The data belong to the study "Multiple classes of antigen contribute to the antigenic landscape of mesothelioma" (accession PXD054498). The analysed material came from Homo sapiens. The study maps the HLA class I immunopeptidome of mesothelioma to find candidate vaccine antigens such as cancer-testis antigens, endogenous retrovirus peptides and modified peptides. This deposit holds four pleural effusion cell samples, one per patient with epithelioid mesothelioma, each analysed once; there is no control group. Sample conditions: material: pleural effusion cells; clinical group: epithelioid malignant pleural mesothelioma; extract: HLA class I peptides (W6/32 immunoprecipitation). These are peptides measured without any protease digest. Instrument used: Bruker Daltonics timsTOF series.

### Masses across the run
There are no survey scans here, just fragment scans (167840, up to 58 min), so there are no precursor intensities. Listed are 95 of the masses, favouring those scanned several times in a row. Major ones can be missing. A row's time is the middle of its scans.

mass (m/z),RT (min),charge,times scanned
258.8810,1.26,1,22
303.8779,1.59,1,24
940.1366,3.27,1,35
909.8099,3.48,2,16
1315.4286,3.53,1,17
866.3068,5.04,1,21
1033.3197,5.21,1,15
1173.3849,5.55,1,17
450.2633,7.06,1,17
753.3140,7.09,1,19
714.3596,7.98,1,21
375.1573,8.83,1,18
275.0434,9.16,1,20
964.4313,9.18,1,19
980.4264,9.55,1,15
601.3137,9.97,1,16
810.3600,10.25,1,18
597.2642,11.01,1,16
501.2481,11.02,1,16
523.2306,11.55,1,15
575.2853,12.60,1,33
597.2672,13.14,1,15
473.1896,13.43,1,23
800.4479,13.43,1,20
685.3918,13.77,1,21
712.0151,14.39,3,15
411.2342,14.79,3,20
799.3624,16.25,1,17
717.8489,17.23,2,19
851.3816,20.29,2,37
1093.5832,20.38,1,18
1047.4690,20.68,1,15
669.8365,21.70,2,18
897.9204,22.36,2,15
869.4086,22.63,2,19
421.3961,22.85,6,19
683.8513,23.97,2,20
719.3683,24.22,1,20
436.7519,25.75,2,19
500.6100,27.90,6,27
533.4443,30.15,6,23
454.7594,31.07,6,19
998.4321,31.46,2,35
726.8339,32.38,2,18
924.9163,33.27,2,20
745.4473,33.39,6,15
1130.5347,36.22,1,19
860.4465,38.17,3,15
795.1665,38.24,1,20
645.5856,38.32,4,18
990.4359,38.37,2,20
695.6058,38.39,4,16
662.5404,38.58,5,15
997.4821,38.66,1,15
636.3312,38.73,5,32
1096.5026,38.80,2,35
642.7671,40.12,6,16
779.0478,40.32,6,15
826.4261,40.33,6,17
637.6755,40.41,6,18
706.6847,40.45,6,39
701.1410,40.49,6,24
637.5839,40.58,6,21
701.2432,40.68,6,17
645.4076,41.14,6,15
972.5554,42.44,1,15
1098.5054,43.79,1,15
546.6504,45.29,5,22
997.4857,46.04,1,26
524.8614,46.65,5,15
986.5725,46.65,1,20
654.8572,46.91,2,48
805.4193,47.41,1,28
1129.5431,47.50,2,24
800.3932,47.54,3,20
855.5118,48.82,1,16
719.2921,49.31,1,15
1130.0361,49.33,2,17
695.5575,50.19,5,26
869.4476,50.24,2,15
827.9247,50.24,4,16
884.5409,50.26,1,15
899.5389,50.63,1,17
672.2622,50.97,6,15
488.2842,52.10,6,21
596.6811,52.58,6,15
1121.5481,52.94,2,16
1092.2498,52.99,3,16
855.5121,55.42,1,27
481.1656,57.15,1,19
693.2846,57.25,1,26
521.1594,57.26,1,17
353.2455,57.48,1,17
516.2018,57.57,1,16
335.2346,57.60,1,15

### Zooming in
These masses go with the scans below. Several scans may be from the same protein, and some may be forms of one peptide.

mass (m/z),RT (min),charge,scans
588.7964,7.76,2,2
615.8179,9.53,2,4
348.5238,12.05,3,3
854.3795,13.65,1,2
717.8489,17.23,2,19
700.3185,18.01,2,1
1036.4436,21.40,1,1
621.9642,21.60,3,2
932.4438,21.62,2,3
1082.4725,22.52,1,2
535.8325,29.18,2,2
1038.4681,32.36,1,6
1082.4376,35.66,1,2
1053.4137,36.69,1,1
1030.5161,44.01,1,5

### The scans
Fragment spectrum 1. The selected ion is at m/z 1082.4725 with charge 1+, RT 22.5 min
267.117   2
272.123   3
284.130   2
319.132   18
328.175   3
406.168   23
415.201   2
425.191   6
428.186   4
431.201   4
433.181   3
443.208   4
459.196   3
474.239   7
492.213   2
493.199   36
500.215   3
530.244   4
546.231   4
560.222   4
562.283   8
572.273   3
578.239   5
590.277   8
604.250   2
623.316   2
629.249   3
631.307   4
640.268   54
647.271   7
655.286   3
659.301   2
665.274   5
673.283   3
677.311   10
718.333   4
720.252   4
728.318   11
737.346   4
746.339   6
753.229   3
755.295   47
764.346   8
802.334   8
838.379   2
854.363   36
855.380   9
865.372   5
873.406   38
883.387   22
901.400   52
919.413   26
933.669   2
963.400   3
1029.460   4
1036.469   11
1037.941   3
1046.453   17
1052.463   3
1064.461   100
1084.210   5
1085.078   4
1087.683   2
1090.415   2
Peak labels:
319.132  y2 +HY
406.168  y3 +S
493.199  y4 +S
640.268  y5 +F
755.295  y6 +D
854.363  y7 +V
443.208  b4
590.277  b5 +F
677.311  b6 +S
764.346  b7 +S
901.400  b8 +H
572.273  b5-H2O
659.301  b6-H2O
746.339  b7-H2O
883.387  b8-H2O
562.283  a5
873.406  a8
1064.461  parent-H2O
459.196  int FSSH
855.380  y7 isotope
Peptide candidates:
1) EVVDFSSHY | 99%
Source protein: F-box/LRR-repeat protein 4 (FBXL4, Q9UKA2)

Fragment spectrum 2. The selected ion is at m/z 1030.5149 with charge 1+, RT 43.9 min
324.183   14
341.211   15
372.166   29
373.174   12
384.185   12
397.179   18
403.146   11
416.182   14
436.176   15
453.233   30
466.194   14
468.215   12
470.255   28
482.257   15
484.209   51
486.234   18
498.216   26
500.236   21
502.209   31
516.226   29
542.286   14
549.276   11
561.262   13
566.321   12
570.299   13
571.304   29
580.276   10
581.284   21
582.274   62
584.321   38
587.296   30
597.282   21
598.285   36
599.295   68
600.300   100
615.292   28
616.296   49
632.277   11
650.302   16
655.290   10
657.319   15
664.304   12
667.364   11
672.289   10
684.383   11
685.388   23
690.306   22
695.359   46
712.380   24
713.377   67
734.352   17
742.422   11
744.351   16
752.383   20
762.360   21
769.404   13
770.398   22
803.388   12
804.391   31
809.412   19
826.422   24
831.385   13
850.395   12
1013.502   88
Peak labels:
561.262  y5
690.306  y6 +E
803.388  y7 +I
341.211  b3 +QVI
470.255  b4 +E
599.295  b5 +E
712.380  b6 +L
769.404  b7 +G
826.422  b8 +G
672.289  y6-H2O
453.233  b4-NH3
581.284  b5-H2O
582.274  b5-NH3
695.359  b6-NH3
752.383  b7-NH3
809.412  b8-NH3
571.304  a5
684.383  a6
1013.502  parent-NH3
Peptide candidates:
1) QVIEELGGW | 99%
Source protein: Kell blood group glycoprotein (KEL, P23276)

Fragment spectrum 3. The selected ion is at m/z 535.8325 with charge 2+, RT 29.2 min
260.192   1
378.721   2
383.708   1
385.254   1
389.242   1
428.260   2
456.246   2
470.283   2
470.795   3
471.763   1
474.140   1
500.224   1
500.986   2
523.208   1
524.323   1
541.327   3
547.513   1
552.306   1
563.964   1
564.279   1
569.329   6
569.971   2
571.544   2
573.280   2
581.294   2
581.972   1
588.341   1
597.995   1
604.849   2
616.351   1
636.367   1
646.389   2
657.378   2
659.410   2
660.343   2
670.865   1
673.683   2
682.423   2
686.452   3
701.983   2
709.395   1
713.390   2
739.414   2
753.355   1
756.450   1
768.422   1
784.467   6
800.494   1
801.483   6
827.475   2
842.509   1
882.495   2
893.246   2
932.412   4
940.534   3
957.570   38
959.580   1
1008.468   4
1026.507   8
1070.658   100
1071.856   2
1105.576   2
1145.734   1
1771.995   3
Peak labels:
389.242  y3 +TRL
686.452  y6 +ALI
801.483  y7 +D
957.570  y8 +R
456.246  b4
569.329  b5 +L
682.423  b6 +I
470.283  b8(2+) +TR
784.467  y7-NH3
940.534  y8-NH3
470.795  y8-NH3(2+)
552.306  b5-NH3
383.708  b7-NH3(2+)
428.260  a4
1070.658  parent
Peptide candidates:
1) IRDALITRL | 99%
Source protein: Kell blood group glycoprotein (KEL, P23276)

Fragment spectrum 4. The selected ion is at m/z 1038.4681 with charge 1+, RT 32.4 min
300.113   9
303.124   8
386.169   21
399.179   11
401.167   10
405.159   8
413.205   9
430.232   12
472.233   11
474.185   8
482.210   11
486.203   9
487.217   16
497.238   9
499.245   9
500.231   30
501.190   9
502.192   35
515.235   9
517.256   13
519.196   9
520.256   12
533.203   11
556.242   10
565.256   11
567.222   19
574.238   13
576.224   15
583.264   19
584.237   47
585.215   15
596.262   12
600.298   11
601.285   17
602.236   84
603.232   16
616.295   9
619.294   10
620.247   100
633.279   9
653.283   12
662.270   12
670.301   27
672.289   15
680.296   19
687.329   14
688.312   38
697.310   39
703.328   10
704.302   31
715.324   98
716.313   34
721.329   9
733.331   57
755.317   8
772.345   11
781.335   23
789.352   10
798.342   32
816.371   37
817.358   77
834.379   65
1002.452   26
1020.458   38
Peak labels:
405.159  b4
519.196  b5 +N
620.247  b6 +T
733.331  b7 +L
834.379  b8 +T
616.295  y5-H2O
703.328  y6-H2O
501.190  b5-H2O
602.236  b6-H2O
715.324  b7-H2O
716.313  b7-NH3
816.371  b8-H2O
817.358  b8-NH3
1020.458  parent-H2O
303.124  int TSN
430.232  int NTLT
603.232  b6-H2O isotope
Peptide candidates:
1) DTTSNTLTW | 99%
Source protein: Sterol 26-hydroxylase, mitochondrial (CYP27A1, Q02318)

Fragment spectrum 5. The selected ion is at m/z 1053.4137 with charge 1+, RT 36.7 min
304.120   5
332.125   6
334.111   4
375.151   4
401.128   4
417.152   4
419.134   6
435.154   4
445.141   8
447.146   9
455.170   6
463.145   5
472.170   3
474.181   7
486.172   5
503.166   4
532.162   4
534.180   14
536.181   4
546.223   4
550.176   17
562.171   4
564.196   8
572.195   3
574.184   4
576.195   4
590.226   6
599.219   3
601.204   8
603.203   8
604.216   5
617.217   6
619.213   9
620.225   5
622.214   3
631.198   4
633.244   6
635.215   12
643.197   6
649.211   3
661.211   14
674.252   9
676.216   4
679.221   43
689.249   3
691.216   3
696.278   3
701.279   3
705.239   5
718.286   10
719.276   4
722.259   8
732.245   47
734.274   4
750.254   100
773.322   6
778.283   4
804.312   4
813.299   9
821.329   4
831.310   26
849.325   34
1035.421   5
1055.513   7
Peak labels:
419.134  b4
550.176  b5 +M
679.221  b6 +E
750.254  b7 +A
849.325  b8 +V
401.128  b4-H2O
532.162  b5-H2O
661.211  b6-H2O
732.245  b7-H2O
831.310  b8-H2O
722.259  a7
821.329  a8
332.125  int MEA
435.154  int TSDM
447.146  int DMEA
463.145  int SDME
Peptide candidates:
1) DTSDMEAVW | 99%
Source protein: Vesicle-associated membrane protein-associated protein B/C (VAPB, O95292)

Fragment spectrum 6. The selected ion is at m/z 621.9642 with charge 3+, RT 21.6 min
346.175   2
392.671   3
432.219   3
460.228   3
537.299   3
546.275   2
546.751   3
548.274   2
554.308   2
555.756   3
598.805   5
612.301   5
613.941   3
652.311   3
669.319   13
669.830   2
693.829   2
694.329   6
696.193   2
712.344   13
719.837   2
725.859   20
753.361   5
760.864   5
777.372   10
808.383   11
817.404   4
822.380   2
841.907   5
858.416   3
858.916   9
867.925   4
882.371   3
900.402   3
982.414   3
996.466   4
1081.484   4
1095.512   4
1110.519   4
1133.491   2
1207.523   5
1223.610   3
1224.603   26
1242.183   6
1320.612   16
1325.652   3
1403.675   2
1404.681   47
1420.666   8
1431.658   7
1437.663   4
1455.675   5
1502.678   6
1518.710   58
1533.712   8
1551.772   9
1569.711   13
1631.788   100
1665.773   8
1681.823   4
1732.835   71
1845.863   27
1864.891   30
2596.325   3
Peak labels:
537.299  y4
652.311  y5 +D
882.371  y7 +DD
1404.681  y12
1518.710  y13 +N
1631.788  y14 +L
1732.835  y15 +T
346.175  b3 +MTL
460.228  b4 +N
1455.675  b13
1569.711  b14 +N
841.907  b15(2+) +I
1133.491  y10-H2O
693.829  y12-H2O(2+)
694.329  y12-NH3(2+)
858.416  y15-NH3(2+)
432.219  b8-H2O(2+)
1437.663  b13-H2O
719.837  b13-NH3(2+)
1665.773  b15-NH3
Peptide candidates:
1) MTLNPRAPTDDDKNIY | 99%
Source protein: Low affinity immunoglobulin gamma Fc region receptor II-c (FCGR2C, P31995) (or a close relative)

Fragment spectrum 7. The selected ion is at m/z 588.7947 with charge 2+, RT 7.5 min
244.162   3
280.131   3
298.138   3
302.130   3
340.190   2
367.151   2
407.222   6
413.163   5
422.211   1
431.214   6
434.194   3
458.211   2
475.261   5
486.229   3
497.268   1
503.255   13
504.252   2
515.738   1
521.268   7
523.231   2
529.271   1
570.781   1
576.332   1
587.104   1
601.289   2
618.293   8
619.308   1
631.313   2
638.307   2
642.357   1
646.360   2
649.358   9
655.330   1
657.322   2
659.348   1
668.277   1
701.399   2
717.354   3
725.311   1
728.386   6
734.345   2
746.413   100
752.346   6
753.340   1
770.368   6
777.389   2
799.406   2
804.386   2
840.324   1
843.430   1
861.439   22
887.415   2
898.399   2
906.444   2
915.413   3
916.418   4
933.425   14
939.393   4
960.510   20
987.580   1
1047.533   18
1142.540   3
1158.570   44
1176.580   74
Peak labels:
244.162  y2 +PK
407.222  y3 +Y
521.268  y4 +N
649.358  y5 +K
746.413  y6 +P
861.439  y7 +D
431.214  y7(2+)
960.510  y8 +V
1047.533  y9 +S
770.368  b7
933.425  b8 +Y
515.738  b9(2+) +P
503.255  y4-H2O
504.252  y4-NH3
843.430  y7-H2O
422.211  y7-H2O(2+)
298.138  b3-H2O
413.163  b4-H2O
638.307  b6-H2O
752.346  b7-H2O
753.340  b7-NH3
915.413  b8-H2O
458.211  b8-H2O(2+)
1176.580  parent
302.130  int SVD
340.190  int PKN
Peptide candidates:
1) ESVDPKNYPK | 99%
Source protein: Interleukin-1 beta (IL1B, P01584)

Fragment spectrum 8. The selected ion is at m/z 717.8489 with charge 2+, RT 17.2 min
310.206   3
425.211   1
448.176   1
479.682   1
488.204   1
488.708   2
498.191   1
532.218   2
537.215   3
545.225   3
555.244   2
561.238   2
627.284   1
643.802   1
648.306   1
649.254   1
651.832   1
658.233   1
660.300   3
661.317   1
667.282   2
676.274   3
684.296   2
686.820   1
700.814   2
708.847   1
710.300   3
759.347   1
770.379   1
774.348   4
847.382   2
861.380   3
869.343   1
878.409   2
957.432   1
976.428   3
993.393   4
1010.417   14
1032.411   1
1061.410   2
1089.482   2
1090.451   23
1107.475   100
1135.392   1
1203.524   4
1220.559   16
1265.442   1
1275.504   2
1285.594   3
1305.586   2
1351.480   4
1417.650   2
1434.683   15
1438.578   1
Peak labels:
448.176  y4
684.296  y6 +HV
1010.417  y9 +PND
1107.475  y10 +P
1220.559  y11 +L
661.317  y12(2+) +T
651.832  b12(2+)
667.282  y6-NH3
993.393  y9-NH3
1089.482  y10-H2O
1090.451  y10-NH3
545.225  y10-H2O(2+)
1203.524  y11-NH3
310.206  b3-H2O
1285.594  b12-NH3
708.847  parent-H2O(2+)
1434.683  parent
561.238  int PPNDH
660.300  int PPNDHV
Peptide candidates:
1) LTLPPNDHVNSNN | 99%
Source protein: Low affinity immunoglobulin gamma Fc region receptor II-c (FCGR2C, P31995) (or a close relative)

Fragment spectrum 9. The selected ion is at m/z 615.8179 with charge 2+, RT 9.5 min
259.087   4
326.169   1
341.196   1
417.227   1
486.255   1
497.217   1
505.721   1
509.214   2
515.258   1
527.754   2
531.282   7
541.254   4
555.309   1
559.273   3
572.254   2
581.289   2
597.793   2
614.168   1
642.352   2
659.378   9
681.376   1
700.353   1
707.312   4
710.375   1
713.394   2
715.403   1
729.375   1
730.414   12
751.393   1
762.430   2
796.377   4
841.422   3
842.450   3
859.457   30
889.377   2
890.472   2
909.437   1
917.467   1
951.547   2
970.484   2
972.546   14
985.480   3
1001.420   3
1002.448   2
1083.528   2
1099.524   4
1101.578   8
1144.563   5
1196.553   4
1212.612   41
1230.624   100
Peak labels:
531.282  y4
659.378  y5 +K
730.414  y6 +A
859.457  y7 +E
972.546  y8 +I
1101.578  y9 +E
259.087  b2 +EE
572.254  b5 +IEA
700.353  b6 +K
970.484  b8 +NR
1099.524  b9 +E
642.352  y5-NH3
713.394  y6-NH3
796.377  b7-H2O
541.254  b9-H2O(2+)
1230.624  parent
Peptide candidates:
1) EEIEAKNREL | 99%
Source protein: Regulator of nonsense transcripts 3B (UPF3B, Q9BZI7)

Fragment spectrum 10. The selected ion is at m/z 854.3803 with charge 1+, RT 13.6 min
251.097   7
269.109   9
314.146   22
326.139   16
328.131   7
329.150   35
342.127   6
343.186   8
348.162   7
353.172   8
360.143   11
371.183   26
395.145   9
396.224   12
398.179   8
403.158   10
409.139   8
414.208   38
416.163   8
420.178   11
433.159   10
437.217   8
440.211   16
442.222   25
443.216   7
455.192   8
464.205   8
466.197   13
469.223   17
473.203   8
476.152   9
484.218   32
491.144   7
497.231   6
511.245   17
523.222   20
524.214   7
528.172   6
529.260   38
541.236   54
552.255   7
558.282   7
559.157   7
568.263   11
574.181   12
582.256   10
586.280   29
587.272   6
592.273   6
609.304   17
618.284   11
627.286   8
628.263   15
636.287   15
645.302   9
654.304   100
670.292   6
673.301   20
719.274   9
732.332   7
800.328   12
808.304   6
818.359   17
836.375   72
Peak labels:
269.109  y2 +SY
326.139  y3 +G
484.218  y5 +AS
541.236  y6 +G
654.304  y7 +I
371.183  b4
442.222  b5 +A
529.260  b6 +S
586.280  b7 +G
673.301  b8 +S
251.097  y2-H2O
395.145  y4-H2O
466.197  y5-H2O
523.222  y6-H2O
636.287  y7-H2O
353.172  b4-H2O
511.245  b6-H2O
568.263  b7-H2O
558.282  a7
836.375  parent-H2O
Peptide candidates:
1) AEIGASGSY | 99%
Source protein: Atos homolog protein B (ATOSB, Q7L5A3)

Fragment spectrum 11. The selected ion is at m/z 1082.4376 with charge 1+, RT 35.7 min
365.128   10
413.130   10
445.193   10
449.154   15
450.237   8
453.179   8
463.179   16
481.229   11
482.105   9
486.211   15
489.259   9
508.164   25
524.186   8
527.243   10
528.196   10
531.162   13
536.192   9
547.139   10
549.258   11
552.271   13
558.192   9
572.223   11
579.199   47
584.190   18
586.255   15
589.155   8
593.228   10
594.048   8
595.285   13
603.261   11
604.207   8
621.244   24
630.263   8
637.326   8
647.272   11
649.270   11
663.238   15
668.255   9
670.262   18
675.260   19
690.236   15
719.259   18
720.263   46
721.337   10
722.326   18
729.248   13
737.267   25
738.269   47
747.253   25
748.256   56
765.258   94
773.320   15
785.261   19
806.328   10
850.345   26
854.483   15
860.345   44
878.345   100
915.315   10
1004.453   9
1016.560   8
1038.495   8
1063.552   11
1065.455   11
Peak labels:
481.229  y3 +YIW
595.285  y5 +GG
765.258  b8
878.345  b9 +I
584.190  b7-H2O
747.253  b8-H2O
860.345  b9-H2O
737.267  a8
1065.455  parent-NH3
Peptide candidates:
1) GEADDGGYIW | 90%
Source protein: Testican-2 (SPOCK2, Q92563)

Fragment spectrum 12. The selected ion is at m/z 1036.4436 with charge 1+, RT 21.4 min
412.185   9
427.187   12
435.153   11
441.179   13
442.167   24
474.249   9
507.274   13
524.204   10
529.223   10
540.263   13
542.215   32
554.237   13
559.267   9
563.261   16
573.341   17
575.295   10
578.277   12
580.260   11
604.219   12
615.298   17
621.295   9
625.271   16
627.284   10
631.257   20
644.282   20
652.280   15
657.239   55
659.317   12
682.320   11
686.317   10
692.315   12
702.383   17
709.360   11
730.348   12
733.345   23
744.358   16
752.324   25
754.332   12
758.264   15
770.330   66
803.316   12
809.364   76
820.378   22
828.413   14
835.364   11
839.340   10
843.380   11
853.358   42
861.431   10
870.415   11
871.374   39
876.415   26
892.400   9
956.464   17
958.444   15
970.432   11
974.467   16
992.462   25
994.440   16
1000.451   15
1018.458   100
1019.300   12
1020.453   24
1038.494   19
Peak labels:
733.345  y6
820.378  y7 +S
441.179  b4
542.215  b5 +T
657.239  b6 +D
770.330  b7 +L
871.374  b8 +T
578.277  y5-H2O
524.204  b5-H2O
752.324  b7-H2O
853.358  b8-H2O
843.380  a8
1018.458  parent-H2O
Peptide candidates:
1) SESHTDLTF | 99%
Source protein: NF-kappa-B-repressing factor (NKRF, O15226)

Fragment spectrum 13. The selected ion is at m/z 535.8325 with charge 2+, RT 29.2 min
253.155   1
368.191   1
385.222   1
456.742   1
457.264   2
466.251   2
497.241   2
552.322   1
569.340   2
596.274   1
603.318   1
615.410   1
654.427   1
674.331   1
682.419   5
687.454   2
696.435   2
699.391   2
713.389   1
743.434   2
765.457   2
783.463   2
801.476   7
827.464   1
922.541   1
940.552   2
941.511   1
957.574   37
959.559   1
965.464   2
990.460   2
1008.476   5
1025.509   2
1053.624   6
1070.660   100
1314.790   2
The same precursor as scan 3 and at about the same time. Shared peaks include that scan's b5, b6, y7 and y8.
Peak labels:
615.410  y5
801.476  y7 +DA
957.574  y8 +R
385.222  b3 +IRD
569.340  b5 +AL
682.419  b6 +I
783.463  b7 +T
940.552  y8-NH3
368.191  b3-NH3
765.457  b7-H2O
922.541  b8-NH3
654.427  a6
1070.660  parent
Peptide candidates:
1) IRDALITRL | 99%
Source protein: Kell blood group glycoprotein (KEL, P23276)

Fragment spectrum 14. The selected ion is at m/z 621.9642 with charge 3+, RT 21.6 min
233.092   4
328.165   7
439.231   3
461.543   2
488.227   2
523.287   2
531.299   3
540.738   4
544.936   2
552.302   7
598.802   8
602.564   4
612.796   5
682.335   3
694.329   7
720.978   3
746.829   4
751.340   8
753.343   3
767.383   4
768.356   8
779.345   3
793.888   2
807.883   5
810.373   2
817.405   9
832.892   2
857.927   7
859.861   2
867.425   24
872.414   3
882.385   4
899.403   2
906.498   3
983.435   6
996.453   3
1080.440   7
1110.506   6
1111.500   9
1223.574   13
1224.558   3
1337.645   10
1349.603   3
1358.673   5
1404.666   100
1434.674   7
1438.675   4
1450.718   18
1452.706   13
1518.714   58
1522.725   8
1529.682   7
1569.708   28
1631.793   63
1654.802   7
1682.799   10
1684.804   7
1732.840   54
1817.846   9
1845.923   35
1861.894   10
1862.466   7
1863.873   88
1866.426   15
The same precursor as scan 6 and at about the same time. Recurring here: scan 6's b14, y7, y12, y13, y14 and y15.
Peak labels:
767.383  y6
882.385  y7 +D
983.435  y8 +T
1080.440  y9 +P
540.738  y9(2+)
1404.666  y12 +PRA
1518.714  y13 +N
1631.793  y14 +L
1732.840  y15 +T
233.092  b2 +MT
1569.708  b14
1682.799  b15 +I
694.329  y12-NH3(2+)
751.340  y13-NH3(2+)
807.883  y14-NH3(2+)
857.927  y15-H2O(2+)
328.165  b3-H2O
1438.675  b13-NH3
832.892  b15-H2O(2+)
1654.802  a15
1863.873  parent
Peptide candidates:
1) MTLNPRAPTDDDKNIY | 99%
Source protein: Low affinity immunoglobulin gamma Fc region receptor II-c (FCGR2C, P31995) (or a close relative)

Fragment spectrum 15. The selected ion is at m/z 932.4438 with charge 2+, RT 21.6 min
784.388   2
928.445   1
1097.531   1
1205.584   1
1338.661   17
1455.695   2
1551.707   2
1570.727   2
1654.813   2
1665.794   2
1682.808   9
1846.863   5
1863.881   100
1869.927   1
Peak labels:
784.388  b7
1097.531  b10 +PTD
1455.695  b13 +DDK
1682.808  b15 +NI
1551.707  b14-H2O
1665.794  b15-NH3
1654.813  a15
1863.881  parent
Peptide candidates:
1) MTLNPRAPTDDDKNIY | 90%
Source protein: Low affinity immunoglobulin gamma Fc region receptor II-c (FCGR2C, P31995) (or a close relative)

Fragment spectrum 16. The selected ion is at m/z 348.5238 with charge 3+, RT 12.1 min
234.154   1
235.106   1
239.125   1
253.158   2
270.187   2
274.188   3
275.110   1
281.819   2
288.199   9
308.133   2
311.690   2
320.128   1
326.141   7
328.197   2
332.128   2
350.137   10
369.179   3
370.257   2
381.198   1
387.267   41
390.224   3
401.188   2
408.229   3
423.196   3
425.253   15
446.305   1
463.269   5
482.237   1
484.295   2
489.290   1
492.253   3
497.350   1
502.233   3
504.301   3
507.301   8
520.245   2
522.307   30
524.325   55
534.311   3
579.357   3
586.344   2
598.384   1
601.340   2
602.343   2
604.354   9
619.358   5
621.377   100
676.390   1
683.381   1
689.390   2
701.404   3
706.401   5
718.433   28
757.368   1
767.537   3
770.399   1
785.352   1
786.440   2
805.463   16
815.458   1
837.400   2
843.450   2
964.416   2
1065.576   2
Peak labels:
274.188  y2 +RV
387.267  y3 +L
524.325  y4 +H
621.377  y5 +P
718.433  y6 +P
805.463  y7 +S
326.141  b3 +THS
423.196  b4 +P
520.245  b5 +P
770.399  b7 +HL
507.301  y4-NH3
604.354  y5-NH3
701.404  y6-NH3
308.133  b3-H2O
502.233  b5-H2O
492.253  a5
270.187  int LR
504.301  int PHLR
Peptide candidates:
1) THSPPHLRV | 90%
Source protein: Kell blood group glycoprotein (KEL, P23276)

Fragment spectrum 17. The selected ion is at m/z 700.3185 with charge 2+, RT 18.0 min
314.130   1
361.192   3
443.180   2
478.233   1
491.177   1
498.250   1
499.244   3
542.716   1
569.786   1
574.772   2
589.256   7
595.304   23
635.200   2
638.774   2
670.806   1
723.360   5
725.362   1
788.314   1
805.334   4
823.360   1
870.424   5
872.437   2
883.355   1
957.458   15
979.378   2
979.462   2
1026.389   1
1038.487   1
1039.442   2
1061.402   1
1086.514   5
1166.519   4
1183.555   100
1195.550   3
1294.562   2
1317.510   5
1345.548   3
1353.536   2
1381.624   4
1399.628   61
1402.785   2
Peak labels:
361.192  y2 +RW
498.250  y3 +H
595.304  y4 +P
723.360  y5 +Q
870.424  y6 +F
957.458  y7 +S
1086.514  y8 +E
1183.555  y9 +P
314.130  b3 +SEP
443.180  b4 +E
805.334  b7 +SFQ
1039.442  b9 +PH
1195.550  b10 +R
1166.519  y9-NH3
1294.562  y10-H2O
788.314  b7-NH3
589.256  b10-H2O(2+)
1399.628  parent
Peptide candidates:
1) SEPESFQPHRW | 99%
Source protein: Sterol 26-hydroxylase, mitochondrial (CYP27A1, Q02318)

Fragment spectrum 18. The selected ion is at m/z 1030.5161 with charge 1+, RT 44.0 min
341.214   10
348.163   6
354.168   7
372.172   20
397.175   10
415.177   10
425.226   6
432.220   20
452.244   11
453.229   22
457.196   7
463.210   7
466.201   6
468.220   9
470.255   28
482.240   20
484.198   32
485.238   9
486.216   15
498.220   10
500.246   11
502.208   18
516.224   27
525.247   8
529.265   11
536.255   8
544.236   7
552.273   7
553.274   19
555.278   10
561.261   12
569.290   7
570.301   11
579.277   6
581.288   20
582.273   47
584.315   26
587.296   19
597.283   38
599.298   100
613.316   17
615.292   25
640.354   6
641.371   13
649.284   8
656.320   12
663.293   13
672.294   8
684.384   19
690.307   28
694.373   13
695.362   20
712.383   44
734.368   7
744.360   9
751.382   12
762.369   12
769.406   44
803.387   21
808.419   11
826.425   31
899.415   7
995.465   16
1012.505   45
Same precursor as scan 2 and at about the same time. Recurring here: that scan's b4, b5, b6, b7, b8, y5, y6 and y7.
Peak labels:
432.220  y4
561.261  y5 +E
690.307  y6 +E
803.387  y7 +I
341.214  b3 +QVI
470.255  b4 +E
599.298  b5 +E
712.383  b6 +L
769.406  b7 +G
826.425  b8 +G
672.294  y6-H2O
452.244  b4-H2O
453.229  b4-NH3
581.288  b5-H2O
582.273  b5-NH3
694.373  b6-H2O
695.362  b6-NH3
751.382  b7-H2O
808.419  b8-H2O
684.384  a6
1012.505  parent-H2O
354.168  int IEE-H2O
372.172  int IEE
Peptide candidates:
1) QVIEELGGW | 99%
Source protein: Kell blood group glycoprotein (KEL, P23276)

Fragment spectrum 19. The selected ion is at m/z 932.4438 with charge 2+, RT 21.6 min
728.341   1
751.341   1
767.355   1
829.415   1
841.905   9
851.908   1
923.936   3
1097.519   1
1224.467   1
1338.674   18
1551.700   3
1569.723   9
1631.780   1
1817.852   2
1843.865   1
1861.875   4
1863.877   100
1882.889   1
Same neutral mass as scan 6, in a different charge state and at about the same time. Shared peaks include scan 6's b14, b15(2+) and y14.
Peak labels:
767.355  y6
1631.780  y14
1097.519  b10
728.341  b13(2+) +DDK
1569.723  b14 +N
841.905  b15(2+) +I
751.341  y13-NH3(2+)
1551.700  b14-H2O
923.936  parent-NH3(2+)
1863.877  parent
Peptide candidates:
1) MTLNPRAPTDDDKNIY | 90%
Source protein: Low affinity immunoglobulin gamma Fc region receptor II-c (FCGR2C, P31995) (or a close relative)

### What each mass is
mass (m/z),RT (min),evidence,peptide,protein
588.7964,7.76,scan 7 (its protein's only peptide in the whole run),ESVDPKNYPK,IL1B (rests on one peptide)
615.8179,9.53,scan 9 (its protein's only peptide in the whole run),EEIEAKNREL,UPF3B (rests on one peptide)
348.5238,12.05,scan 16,THSPPHLRV,KEL
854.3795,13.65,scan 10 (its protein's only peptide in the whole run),AEIGASGSY,ATOSB (rests on one peptide)
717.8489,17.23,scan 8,LTLPPNDHVNSNN,FCGR2C (or a close relative)
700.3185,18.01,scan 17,SEPESFQPHRW,CYP27A1
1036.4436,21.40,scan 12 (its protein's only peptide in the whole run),SESHTDLTF,NKRF (rests on one peptide)
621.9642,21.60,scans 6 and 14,MTLNPRAPTDDDKNIY,FCGR2C (or a close relative)
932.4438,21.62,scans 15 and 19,MTLNPRAPTDDDKNIY,FCGR2C (or a close relative)
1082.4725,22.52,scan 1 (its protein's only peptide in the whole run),EVVDFSSHY,FBXL4 (rests on one peptide)
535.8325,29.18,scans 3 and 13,IRDALITRL,KEL
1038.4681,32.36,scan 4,DTTSNTLTW,CYP27A1
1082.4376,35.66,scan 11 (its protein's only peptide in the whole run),GEADDGGYIW,SPOCK2 (rests on one peptide)
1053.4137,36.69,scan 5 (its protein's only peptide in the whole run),DTSDMEAVW,VAPB (rests on one peptide)
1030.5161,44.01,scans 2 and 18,QVIEELGGW,KEL

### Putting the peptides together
- Scans 2, 3, 13, 16 and 18: 3 peptides of Kell blood group glycoprotein (KEL, P23276). These scans cover residues 171-179, 446-454 and 693-701 of its 732 residues.
- Scans 4 and 17: 2 peptides of Sterol 26-hydroxylase, mitochondrial (CYP27A1, Q02318). These scans cover residues 338-346 and 439-449 of its 531 residues.
- Scans 6, 8, 14, 15 and 19: 2 peptides of Low affinity immunoglobulin gamma Fc region receptor II-c (FCGR2C, P31995). These scans cover residues 295-323 of its 323 residues. Each could also come from a close relative.